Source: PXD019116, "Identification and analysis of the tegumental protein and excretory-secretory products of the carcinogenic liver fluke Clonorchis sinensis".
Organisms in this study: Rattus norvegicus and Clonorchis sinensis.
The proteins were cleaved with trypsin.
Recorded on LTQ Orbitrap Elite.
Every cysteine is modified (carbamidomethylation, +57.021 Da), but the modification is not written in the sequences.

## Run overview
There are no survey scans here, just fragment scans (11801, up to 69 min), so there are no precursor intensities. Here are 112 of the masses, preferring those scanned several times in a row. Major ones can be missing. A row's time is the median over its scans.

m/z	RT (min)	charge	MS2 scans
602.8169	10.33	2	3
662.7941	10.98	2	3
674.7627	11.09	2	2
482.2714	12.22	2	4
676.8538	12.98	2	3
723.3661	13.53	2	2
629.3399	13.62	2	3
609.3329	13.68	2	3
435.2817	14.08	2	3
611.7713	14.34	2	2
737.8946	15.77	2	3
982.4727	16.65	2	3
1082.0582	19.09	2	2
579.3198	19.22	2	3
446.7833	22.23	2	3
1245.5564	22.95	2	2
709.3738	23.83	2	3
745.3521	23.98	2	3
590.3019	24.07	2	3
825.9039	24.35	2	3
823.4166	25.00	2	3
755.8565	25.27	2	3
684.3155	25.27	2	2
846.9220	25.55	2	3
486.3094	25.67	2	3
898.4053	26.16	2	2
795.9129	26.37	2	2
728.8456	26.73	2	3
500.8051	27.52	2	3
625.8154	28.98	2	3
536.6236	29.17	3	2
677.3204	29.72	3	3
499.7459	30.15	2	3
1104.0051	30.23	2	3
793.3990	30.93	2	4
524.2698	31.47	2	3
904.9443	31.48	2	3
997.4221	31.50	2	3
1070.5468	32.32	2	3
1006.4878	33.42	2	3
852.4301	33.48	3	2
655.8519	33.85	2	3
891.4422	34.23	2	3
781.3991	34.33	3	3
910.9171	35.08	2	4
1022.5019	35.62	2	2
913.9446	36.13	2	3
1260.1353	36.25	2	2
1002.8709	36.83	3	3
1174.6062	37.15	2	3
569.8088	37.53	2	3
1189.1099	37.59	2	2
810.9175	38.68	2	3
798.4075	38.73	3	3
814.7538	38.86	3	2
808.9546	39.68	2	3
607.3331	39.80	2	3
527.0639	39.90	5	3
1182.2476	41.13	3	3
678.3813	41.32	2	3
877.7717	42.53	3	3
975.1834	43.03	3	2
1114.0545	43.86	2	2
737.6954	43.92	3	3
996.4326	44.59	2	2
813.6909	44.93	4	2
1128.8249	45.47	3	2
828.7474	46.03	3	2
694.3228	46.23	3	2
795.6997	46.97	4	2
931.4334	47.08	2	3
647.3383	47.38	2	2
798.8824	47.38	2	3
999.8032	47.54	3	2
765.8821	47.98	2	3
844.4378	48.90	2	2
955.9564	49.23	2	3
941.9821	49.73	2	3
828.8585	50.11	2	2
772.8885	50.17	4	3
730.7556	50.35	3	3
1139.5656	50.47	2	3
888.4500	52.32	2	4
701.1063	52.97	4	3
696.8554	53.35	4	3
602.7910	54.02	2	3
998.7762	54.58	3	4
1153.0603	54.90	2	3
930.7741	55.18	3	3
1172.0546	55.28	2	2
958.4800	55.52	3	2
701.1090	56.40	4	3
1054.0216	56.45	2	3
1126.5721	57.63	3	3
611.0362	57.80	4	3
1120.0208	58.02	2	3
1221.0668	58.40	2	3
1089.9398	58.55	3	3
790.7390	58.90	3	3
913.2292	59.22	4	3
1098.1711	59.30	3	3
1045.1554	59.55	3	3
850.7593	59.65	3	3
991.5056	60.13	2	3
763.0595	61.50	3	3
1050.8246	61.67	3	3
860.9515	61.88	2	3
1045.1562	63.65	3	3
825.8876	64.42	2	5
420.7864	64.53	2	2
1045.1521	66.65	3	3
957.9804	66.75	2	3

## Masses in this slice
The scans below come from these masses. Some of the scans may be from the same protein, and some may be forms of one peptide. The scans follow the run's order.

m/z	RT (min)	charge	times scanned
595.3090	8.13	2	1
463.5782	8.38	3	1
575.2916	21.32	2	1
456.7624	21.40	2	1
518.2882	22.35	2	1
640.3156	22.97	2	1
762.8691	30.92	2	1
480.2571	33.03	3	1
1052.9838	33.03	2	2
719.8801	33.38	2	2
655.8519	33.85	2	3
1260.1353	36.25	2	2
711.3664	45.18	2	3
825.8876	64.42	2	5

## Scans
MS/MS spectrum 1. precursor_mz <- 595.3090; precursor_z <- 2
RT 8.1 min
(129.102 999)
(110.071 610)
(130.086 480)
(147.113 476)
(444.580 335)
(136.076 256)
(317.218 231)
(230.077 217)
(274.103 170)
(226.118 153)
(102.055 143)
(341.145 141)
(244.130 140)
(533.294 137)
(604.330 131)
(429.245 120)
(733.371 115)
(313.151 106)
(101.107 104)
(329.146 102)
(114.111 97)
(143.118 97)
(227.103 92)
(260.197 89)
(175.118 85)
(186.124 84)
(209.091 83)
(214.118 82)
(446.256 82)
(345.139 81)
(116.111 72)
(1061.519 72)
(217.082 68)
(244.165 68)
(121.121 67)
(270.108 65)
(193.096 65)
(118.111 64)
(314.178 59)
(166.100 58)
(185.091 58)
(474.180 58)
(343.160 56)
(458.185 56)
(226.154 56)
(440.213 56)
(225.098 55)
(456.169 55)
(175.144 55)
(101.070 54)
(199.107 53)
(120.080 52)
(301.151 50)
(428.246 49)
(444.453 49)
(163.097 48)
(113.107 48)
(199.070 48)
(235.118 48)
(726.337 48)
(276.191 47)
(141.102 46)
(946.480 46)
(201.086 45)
Explained peaks: 147.113 [y1 +K]; 260.197 [y2 +I]; 317.218 [y3 +G]; 446.256 [y4 +E]; 533.294 [y5 +S]; 604.330 [y6 +A]; 733.371 [y7 +E]; 946.480 [y9 +NV]; 1061.519 [y10 +D]; 244.130 [b2 +KD]; 129.102 [y1-H2O]; 130.086 [y1-NH3]; 428.246 [y4-H2O]; 226.118 [b2-H2O]; 227.103 [b2-NH3]; 341.145 [b3-NH3]; 440.213 [b4-NH3]; 726.337 [b7-H2O]; 101.107 [a1]; 274.103 [SEG internal]; 329.146 [DNV internal]; 343.160 [NVE internal]; 345.139 [ASEG internal]; 458.185 [DNVE internal]; 102.055 [imm(E)]
Sequences that fit:
1) KDNVEASEGIK: 99%

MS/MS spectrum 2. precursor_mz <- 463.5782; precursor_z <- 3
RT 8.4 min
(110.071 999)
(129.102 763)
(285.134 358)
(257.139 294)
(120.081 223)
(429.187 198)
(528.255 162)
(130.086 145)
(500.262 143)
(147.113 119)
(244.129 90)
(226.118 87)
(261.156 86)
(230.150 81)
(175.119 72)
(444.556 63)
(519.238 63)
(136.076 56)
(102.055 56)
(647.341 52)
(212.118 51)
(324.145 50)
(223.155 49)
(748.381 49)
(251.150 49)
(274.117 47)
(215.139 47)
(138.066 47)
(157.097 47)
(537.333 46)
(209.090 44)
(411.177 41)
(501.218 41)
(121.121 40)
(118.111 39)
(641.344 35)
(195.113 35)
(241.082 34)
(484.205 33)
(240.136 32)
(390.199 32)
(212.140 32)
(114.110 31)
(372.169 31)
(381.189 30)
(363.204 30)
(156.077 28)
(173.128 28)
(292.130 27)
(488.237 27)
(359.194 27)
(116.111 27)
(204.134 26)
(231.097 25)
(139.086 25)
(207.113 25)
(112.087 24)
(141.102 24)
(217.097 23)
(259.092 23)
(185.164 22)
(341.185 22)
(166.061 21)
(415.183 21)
Explained peaks: 147.113 [y1 +K]; 261.156 [y2 +N]; 390.199 [y3 +E]; 519.238 [y4 +E]; 647.341 [y5 +K]; 748.381 [y6 +T]; 285.134 [b2 +HF]; 372.169 [b3 +S]; 429.187 [b4 +G]; 528.255 [b5 +V]; 641.344 [b6 +L]; 500.262 [b9²⁺ +TKE]; 129.102 [y1-H2O]; 130.086 [y1-NH3]; 244.129 [y2-NH3]; 411.177 [b4-H2O]; 257.139 [a2]; 157.097 [GV internal]; 212.140 [TK-H2O internal]; 215.139 [LT internal]; 230.150 [TK internal]; 231.097 [EE-CO internal]; 241.082 [EE-H2O internal]; 259.092 [EE internal]; 274.117 [FSG-H2O internal]; 292.130 [FSG internal]; 359.194 [TKE internal]; 488.237 [TKEE internal]; 102.055 [imm(E)]; 110.071 [imm(H)]; 120.081 [imm(F)]
Sequences that fit:
1) HFSGVLTKEENK: 99%

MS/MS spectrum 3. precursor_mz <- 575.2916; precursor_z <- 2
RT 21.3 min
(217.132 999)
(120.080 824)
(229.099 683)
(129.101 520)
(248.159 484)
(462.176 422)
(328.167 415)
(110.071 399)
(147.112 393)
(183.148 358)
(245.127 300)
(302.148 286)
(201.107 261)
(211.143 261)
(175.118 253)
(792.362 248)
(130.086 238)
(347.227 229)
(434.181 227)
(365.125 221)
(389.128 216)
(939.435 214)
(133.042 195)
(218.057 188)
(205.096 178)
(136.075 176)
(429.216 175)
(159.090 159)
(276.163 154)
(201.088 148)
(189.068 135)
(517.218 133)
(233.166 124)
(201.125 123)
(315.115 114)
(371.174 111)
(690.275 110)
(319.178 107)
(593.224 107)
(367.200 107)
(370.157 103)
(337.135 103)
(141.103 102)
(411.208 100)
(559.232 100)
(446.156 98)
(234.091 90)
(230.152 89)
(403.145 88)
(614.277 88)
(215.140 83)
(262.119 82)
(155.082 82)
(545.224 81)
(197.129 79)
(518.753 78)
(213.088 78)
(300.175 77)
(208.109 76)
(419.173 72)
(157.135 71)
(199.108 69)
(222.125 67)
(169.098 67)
Explained peaks: 147.112 [y1 +K]; 248.159 [y2 +T]; 347.227 [y3 +V]; 792.362 [y7]; 939.435 [y8 +F]; 518.753 [y9²⁺ +P]; 211.143 [b2 +LP]; 129.101 [y1-H2O]; 130.086 [y1-NH3]; 230.152 [y2-H2O]; 183.148 [a2]; 302.148 [PFG internal]; 328.167 [PMV internal]; 365.125 [FGC internal]; 389.128 [CPM internal]; 429.216 [PMVT internal]; 462.176 [PFGC internal]; 559.232 [PFGCP internal]; 120.080 [imm(F)]; 133.042 [imm(C(cam))]
Sequences that fit:
1) LPFGCPMVTK: 99%

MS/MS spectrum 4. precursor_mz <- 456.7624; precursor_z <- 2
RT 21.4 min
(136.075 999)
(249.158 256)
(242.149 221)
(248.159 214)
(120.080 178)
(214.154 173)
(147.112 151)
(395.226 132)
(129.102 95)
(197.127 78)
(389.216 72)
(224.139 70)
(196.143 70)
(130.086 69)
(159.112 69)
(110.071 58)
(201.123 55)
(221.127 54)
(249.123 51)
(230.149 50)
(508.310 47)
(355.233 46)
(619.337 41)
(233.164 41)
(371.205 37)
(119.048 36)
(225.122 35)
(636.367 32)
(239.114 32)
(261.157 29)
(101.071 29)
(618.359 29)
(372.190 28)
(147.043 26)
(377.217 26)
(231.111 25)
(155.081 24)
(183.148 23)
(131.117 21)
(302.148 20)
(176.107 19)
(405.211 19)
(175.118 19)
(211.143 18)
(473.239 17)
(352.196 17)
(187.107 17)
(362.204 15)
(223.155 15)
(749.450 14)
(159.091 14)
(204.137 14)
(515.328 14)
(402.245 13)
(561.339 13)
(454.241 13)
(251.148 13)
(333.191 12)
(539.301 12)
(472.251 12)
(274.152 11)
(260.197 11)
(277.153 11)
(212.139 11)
Explained peaks: 147.112 [y1 +K]; 248.159 [y2 +T]; 395.226 [y3 +F]; 508.310 [y4 +L]; 636.367 [y5 +Q]; 749.450 [y6 +I]; 277.153 [b2 +YI]; 405.211 [b3 +Q]; 129.102 [y1-H2O]; 130.086 [y1-NH3]; 230.149 [y2-H2O]; 618.359 [y5-H2O]; 619.337 [y5-NH3]; 249.158 [a2]; 377.217 [a3]; 214.154 [IQ-CO internal]; 221.127 [FT-CO internal]; 231.111 [FT-H2O internal]; 233.164 [LF-CO internal]; 242.149 [IQ internal]; 249.123 [FT internal]; 261.157 [LF internal]; 355.233 [IQL internal]; 362.204 [LFT internal]; 389.216 [QLF internal]; 101.071 [imm(Q)]; 120.080 [imm(F)]; 136.075 [imm(Y)]
Sequences that fit:
1) YIQLFTK: 99%

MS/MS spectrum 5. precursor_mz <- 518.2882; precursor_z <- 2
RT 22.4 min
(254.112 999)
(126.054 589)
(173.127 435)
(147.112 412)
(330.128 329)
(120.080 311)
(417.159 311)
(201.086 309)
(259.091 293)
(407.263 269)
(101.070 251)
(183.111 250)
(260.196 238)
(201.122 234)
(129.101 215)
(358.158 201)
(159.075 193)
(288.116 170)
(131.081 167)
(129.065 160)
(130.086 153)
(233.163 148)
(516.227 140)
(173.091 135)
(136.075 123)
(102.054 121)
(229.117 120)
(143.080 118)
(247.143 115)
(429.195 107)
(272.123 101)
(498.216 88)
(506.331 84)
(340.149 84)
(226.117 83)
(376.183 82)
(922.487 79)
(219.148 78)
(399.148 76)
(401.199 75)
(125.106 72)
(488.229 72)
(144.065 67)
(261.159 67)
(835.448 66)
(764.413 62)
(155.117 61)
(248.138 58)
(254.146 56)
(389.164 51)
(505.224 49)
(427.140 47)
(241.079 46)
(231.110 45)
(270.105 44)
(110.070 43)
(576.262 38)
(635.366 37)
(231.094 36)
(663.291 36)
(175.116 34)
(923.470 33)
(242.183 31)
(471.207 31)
Explained peaks: 147.112 [y1 +K]; 260.196 [y2 +I]; 407.263 [y3 +F]; 506.331 [y4 +V]; 635.366 [y5 +E]; 764.413 [y6 +E]; 835.448 [y7 +A]; 922.487 [y8 +S]; 201.122 [b2 +LS]; 401.199 [b4 +AE]; 129.101 [y1-H2O]; 130.086 [y1-NH3]; 242.183 [y2-H2O]; 183.111 [b2-H2O]; 254.146 [b3-H2O]; 173.127 [a2]; 270.105 [SAE-H2O internal]; 288.116 [SAE internal]; 330.128 [AEE internal]; 340.149 [EEV-H2O internal]; 358.158 [EEV internal]; 376.183 [EVF internal]; 417.159 [SAEE internal]; 429.195 [AEEV internal]; 505.224 [EEVF internal]; 102.054 [imm(E)]; 120.080 [imm(F)]
Sequences that fit:
1) LSAEEVFIK: 99%

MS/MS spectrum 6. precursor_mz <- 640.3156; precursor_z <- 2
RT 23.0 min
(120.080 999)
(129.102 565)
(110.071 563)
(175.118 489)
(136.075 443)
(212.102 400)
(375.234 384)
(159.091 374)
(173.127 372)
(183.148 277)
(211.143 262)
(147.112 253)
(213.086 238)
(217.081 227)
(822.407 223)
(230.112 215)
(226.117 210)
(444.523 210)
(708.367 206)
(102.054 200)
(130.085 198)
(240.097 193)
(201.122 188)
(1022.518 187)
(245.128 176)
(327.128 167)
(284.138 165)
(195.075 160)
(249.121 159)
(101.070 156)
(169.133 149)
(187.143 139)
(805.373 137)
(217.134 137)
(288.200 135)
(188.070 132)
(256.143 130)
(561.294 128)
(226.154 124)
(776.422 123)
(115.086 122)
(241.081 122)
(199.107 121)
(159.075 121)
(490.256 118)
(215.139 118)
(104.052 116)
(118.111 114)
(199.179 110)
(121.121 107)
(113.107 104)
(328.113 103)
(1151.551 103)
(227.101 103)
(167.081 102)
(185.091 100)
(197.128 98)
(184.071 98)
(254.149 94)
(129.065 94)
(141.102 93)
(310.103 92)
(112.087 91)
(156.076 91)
Explained peaks: 175.118 [y1 +R]; 288.200 [y2 +L]; 375.234 [y3 +S]; 490.256 [y4 +D]; 561.294 [y5 +A]; 708.367 [y6 +F]; 822.407 [y7 +N]; 1022.518 [y9 +SL]; 1151.551 [y10 +E]; 805.373 [y7-NH3]; 240.097 [b2-H2O]; 241.081 [b2-NH3]; 327.128 [b3-H2O]; 328.113 [b3-NH3]; 101.070 [a1]; 230.112 [a2]; 102.054 [imm(E)]; 112.087 [imm(R-NH3)]; 120.080 [imm(F)]
Sequences that fit:
1) QESLNFADSLR: 99%

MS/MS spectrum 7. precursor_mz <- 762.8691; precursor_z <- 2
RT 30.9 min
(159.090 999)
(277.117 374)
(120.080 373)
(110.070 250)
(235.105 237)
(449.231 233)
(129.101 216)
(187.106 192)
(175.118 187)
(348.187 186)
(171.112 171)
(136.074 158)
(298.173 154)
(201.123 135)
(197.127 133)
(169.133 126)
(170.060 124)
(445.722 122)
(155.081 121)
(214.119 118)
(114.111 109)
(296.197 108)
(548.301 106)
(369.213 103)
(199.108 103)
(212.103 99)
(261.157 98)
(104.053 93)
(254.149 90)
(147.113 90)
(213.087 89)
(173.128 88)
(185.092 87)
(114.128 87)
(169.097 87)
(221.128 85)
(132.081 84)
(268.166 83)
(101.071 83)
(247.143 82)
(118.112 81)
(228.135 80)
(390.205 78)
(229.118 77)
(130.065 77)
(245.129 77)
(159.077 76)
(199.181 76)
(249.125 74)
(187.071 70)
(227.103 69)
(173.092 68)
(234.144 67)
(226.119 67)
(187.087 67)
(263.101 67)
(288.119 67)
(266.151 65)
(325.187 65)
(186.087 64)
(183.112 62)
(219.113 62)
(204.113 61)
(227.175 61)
Explained peaks: 147.113 [y1 +K]; 234.144 [y2 +S]; 348.187 [y4 +GG]; 449.231 [y5 +T]; 548.301 [y6 +V]; 263.101 [b2 +DF]; 129.101 [y1-H2O]; 235.105 [a2]; 288.119 [TEG internal]; 101.071 [imm(Q)]; 120.080 [imm(F)]; 159.090 [imm(W)]
Sequences that fit:
1) DFWQTEGIVTGGSK: 70%

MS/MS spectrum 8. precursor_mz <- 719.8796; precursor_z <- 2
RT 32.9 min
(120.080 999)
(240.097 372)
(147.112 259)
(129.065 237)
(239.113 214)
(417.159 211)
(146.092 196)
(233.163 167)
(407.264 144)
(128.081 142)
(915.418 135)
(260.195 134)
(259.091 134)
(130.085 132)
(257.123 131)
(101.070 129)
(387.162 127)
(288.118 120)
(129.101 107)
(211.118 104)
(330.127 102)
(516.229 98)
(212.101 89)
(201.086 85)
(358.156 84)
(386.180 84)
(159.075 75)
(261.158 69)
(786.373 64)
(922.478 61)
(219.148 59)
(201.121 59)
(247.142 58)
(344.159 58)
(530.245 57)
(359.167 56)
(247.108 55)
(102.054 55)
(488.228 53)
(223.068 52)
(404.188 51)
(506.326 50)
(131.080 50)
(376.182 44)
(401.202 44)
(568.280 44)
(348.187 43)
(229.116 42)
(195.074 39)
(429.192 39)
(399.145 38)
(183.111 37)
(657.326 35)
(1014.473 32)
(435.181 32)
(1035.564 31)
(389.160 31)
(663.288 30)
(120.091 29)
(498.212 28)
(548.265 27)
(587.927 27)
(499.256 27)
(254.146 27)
Against scan 5, the neutral mass is about 403.18 Da heavier. Recurring here: that scan's y1, y2, y3, y4 and y8.
Explained peaks: 147.112 [y1 +K]; 260.195 [y2 +I]; 407.264 [y3 +F]; 506.326 [y4 +V]; 922.478 [y8]; 1035.564 [y9 +L]; 257.123 [b2 +QQ]; 404.188 [b3 +F]; 129.101 [y1-H2O]; 130.085 [y1-NH3]; 239.113 [b2-H2O]; 240.097 [b2-NH3]; 386.180 [b3-H2O]; 387.162 [b3-NH3]; 499.256 [b4-H2O]; 657.326 [b6-H2O]; 786.373 [b7-H2O]; 915.418 [b8-H2O]; 1014.473 [b9-H2O]; 101.070 [a1]; 131.080 [SA-CO internal]; 159.075 [SA internal]; 183.111 [LS-H2O internal]; 201.086 [AE internal]; 201.121 [LS internal]; 219.148 [VF-CO internal]; 229.116 [EV internal]; 233.163 [FL-CO internal]; 247.142 [VF internal]; 259.091 [EE internal]; 261.158 [FL internal]; 288.118 [SAE internal]; 330.127 [AEE internal]; 348.187 [FLS internal]; 358.156 [EEV internal]; 376.182 [EVF internal]; 401.202 [LSAE internal]; 417.159 [SAEE internal]; 429.192 [AEEV internal]; 102.054 [imm(E)]; 120.080 [imm(F)]
Sequences that fit:
1) QQFLSAEEVFIK: 99%

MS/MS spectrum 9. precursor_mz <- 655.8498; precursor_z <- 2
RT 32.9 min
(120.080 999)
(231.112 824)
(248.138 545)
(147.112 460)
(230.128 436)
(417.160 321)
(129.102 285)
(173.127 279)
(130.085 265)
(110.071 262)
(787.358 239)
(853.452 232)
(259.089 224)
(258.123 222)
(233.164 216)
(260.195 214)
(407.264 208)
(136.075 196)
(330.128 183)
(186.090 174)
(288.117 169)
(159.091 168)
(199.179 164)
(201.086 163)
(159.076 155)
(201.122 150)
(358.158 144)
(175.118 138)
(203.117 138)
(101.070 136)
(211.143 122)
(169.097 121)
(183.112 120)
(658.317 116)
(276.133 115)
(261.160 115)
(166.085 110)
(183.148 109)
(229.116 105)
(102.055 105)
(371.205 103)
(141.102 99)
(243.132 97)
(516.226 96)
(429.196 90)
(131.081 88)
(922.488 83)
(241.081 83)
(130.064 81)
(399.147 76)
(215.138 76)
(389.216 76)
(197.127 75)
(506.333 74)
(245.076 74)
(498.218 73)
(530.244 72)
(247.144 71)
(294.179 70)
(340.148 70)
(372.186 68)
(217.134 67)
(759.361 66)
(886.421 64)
Compared with scan 8, this peptide measures about 128.06 Da lighter. Recurring here: that scan's y1, y2, y3, y4 and y8. Moved by the same mass: scan 8's b3 to 276.133 (b2 here).
Explained peaks: 147.112 [y1 +K]; 260.195 [y2 +I]; 407.264 [y3 +F]; 506.333 [y4 +V]; 922.488 [y8]; 276.133 [b2 +QF]; 389.216 [b3 +L]; 129.102 [y1-H2O]; 130.085 [y1-NH3]; 258.123 [b2-H2O]; 371.205 [b3-H2O]; 372.186 [b3-NH3]; 658.317 [b6-H2O]; 787.358 [b7-H2O]; 886.421 [b8-H2O]; 101.070 [a1]; 248.138 [a2]; 288.117 [SAE internal]; 330.128 [AEE internal]; 340.148 [EEV-H2O internal]; 358.158 [EEV internal]; 417.160 [SAEE internal]; 429.196 [AEEV internal]; 102.055 [imm(E)]; 120.080 [imm(F)]
Sequences that fit:
1) QFLSAEEVFIK: 99%

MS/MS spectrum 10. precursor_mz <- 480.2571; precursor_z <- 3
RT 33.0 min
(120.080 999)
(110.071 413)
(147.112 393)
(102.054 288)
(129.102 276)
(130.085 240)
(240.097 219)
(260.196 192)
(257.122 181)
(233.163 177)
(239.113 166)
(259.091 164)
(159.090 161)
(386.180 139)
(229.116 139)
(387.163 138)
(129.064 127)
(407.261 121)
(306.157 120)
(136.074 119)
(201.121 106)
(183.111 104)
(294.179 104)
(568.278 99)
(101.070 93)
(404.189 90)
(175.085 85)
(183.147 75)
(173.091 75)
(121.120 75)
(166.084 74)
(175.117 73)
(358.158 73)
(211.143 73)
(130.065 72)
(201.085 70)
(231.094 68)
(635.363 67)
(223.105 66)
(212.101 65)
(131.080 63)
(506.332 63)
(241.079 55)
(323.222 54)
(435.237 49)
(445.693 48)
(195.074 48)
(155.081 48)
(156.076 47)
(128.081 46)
The same neutral mass as scan 8, in a different charge state and at about the same time. Recurring here: scan 8's b2, b3, y1, y2, y3 and y4.
Explained peaks: 147.112 [y1 +K]; 260.196 [y2 +I]; 407.261 [y3 +F]; 506.332 [y4 +V]; 257.122 [b2 +QQ]; 404.189 [b3 +F]; 129.102 [y1-H2O]; 130.085 [y1-NH3]; 239.113 [b2-H2O]; 240.097 [b2-NH3]; 386.180 [b3-H2O]; 387.163 [b3-NH3]; 101.070 [a1]; 173.091 [AE-CO internal]; 183.111 [LS-H2O internal]; 201.085 [AE internal]; 201.121 [LS internal]; 229.116 [EV internal]; 231.094 [EE-CO internal]; 241.079 [EE-H2O internal]; 259.091 [EE internal]; 358.158 [EEV internal]; 102.054 [imm(E)]; 120.080 [imm(F)]
Sequences that fit:
1) QQFLSAEEVFIK: 99%

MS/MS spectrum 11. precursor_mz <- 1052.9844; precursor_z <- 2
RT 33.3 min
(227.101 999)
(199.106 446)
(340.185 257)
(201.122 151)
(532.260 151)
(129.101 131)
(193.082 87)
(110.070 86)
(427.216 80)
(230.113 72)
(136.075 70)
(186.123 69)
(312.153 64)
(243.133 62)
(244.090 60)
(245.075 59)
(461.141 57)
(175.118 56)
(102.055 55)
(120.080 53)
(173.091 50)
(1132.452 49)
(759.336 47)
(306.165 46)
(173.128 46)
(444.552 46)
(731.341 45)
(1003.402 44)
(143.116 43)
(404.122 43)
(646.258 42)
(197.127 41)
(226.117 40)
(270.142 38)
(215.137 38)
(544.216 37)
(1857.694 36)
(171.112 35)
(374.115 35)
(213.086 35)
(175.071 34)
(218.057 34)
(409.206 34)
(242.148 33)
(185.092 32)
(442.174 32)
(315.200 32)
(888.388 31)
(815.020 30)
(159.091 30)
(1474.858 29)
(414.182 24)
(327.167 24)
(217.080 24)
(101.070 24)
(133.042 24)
Explained peaks: 193.082 [y2 +SS]; 306.165 [y3 +L]; 532.260 [y5 +PE]; 186.123 [b2 +GK]; 646.258 [b6]; 759.336 [b7 +I]; 888.388 [b8 +E]; 1003.402 [b9 +D]; 1132.452 [b10 +E]; 175.071 [y2-H2O]; 102.055 [imm(E)]; 133.042 [imm(C(cam))]
Sequences that fit:
1) GKNECGIEDEVTAGLPELSS: 90%

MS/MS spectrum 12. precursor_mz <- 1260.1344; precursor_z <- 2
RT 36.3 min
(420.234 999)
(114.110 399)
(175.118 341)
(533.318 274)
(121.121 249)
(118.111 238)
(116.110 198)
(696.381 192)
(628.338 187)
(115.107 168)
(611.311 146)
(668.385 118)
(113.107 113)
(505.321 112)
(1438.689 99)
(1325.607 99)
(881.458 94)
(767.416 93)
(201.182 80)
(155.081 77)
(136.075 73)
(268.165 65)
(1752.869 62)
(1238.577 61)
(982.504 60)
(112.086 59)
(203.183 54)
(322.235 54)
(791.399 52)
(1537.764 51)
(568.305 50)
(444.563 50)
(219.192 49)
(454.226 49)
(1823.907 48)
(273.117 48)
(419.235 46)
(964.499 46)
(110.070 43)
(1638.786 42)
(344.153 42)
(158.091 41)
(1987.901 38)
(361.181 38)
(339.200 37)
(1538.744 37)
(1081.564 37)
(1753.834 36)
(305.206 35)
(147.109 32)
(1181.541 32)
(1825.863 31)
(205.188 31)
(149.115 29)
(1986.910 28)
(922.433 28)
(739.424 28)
Explained peaks: no assignments
Sequences that fit: unknown

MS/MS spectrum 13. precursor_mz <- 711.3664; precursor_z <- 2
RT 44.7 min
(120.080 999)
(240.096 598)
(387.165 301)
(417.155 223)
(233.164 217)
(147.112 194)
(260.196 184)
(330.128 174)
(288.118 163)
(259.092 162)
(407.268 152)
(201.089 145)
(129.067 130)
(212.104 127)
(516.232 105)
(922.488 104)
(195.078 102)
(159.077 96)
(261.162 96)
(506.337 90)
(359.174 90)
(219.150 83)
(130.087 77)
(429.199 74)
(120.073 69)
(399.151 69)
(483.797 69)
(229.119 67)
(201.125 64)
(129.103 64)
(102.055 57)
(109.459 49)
Against scan 8, this peptide measures about 17.03 Da lighter. The peaks in common include scan 8's y1, y2, y3, y4 and y8. Moved by the same mass: scan 8's b2 to 240.096, b3 to 387.165.
Explained peaks: 147.112 [y1 +K]; 260.196 [y2 +I]; 407.268 [y3 +F]; 506.337 [y4 +V]; 922.488 [y8]; 240.096 [b2 +[Gln->pyro-Glu]-QQ]; 387.165 [b3 +F]; 129.103 [y1-H2O]; 130.087 [y1-NH3]; 212.104 [a2]; 359.174 [a3]; 159.077 [SA internal]; 201.089 [AE internal]; 201.125 [LS internal]; 229.119 [EV internal]; 259.092 [EE internal]; 288.118 [SAE internal]; 330.128 [AEE internal]; 429.199 [AEEV internal]; 102.055 [imm(E)]; 120.080 [imm(F)]
Sequences that fit:
1) [Gln->pyro-Glu]-QQFLSAEEVFIK: 99%

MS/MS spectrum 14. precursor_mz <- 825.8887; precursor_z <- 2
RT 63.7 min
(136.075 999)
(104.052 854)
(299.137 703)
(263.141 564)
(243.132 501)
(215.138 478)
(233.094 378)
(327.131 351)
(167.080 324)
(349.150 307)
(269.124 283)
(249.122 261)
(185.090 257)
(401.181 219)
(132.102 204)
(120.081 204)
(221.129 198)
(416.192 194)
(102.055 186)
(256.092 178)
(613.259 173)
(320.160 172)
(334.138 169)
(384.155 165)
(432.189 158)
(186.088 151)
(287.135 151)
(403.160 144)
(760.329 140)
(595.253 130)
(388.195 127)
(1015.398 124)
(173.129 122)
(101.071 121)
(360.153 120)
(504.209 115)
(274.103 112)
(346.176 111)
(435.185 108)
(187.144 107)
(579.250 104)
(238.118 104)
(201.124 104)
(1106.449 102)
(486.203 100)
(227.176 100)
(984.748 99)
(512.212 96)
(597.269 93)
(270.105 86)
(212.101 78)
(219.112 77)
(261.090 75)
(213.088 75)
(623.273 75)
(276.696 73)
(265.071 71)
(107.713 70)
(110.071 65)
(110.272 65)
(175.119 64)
Explained peaks: 132.102 [y1 +L]; 263.141 [y2 +M]; 327.131 [b2 +YY]; 384.155 [b3 +G]; 512.212 [b4 +Q]; 613.259 [b5 +T]; 760.329 [b6 +F]; 595.253 [b5-H2O]; 1015.398 [b9-H2O]; 299.137 [a2]; 256.092 [ADS-H2O internal]; 269.124 [GQT-H2O internal]; 274.103 [ADS internal]; 287.135 [GQT internal]; 320.160 [TFA internal]; 334.138 [FAD internal]; 349.150 [YGQ internal]; 435.185 [TFAD internal]; 101.071 [imm(Q)]; 102.055 [imm(E)]; 104.052 [imm(M)]; 120.081 [imm(F)]; 136.075 [imm(Y)]
Sequences that fit:
1) YYGQTFADSILEML: 99%

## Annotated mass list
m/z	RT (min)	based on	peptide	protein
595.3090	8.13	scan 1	KDNVEASEGIK	Myoglobin (Q8T6J8)
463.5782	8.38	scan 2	HFSGVLTKEENK	Myoglobin (Q8T6J8)
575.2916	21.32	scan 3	LPFGCPMVTK	Heme-binding protein 2 (A0A8T1MUS9)
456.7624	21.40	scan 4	YIQLFTK	Myoglobin (Q8T6J8)
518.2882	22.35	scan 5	LSAEEVFIK	Myoglobin (Q8T6J8)
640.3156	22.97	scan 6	QESLNFADSLR	Heme-binding protein 2 (A0A8T1MUS9)
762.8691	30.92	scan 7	DFWQTEGIVTGGSK (uncertain)	Cathepsin B-like cysteine proteinase (H2KQ26), if the peptide is right
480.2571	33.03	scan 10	QQFLSAEEVFIK	Myoglobin (Q8T6J8)
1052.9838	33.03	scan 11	GKNECGIEDEVTAGLPELSS	Cathepsin B-like cysteine proteinase (H2KQ26)
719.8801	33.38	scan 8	QQFLSAEEVFIK	Myoglobin (Q8T6J8)
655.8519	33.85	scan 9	QFLSAEEVFIK	Myoglobin (Q8T6J8)
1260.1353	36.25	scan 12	not assigned	-
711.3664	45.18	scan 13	[Gln->pyro-Glu]-QQFLSAEEVFIK	Myoglobin (Q8T6J8)
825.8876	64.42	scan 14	YYGQTFADSILEML	Myoglobin (Q8T6J8)

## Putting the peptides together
- Scans 1, 2, 4, 5, 8, 9, 10, 13 and 14: 7 peptides of Myoglobin (CSKR_112293, Q8T6J8). These scans cover residues 44-50, 56-80 and 108-131 of its 150 residues.
- Scans 3 and 6: 2 peptides of Heme-binding protein 2 (CSKR_110903, A0A8T1MUS9). These scans cover residues 68-77 and 137-147 of its 182 residues.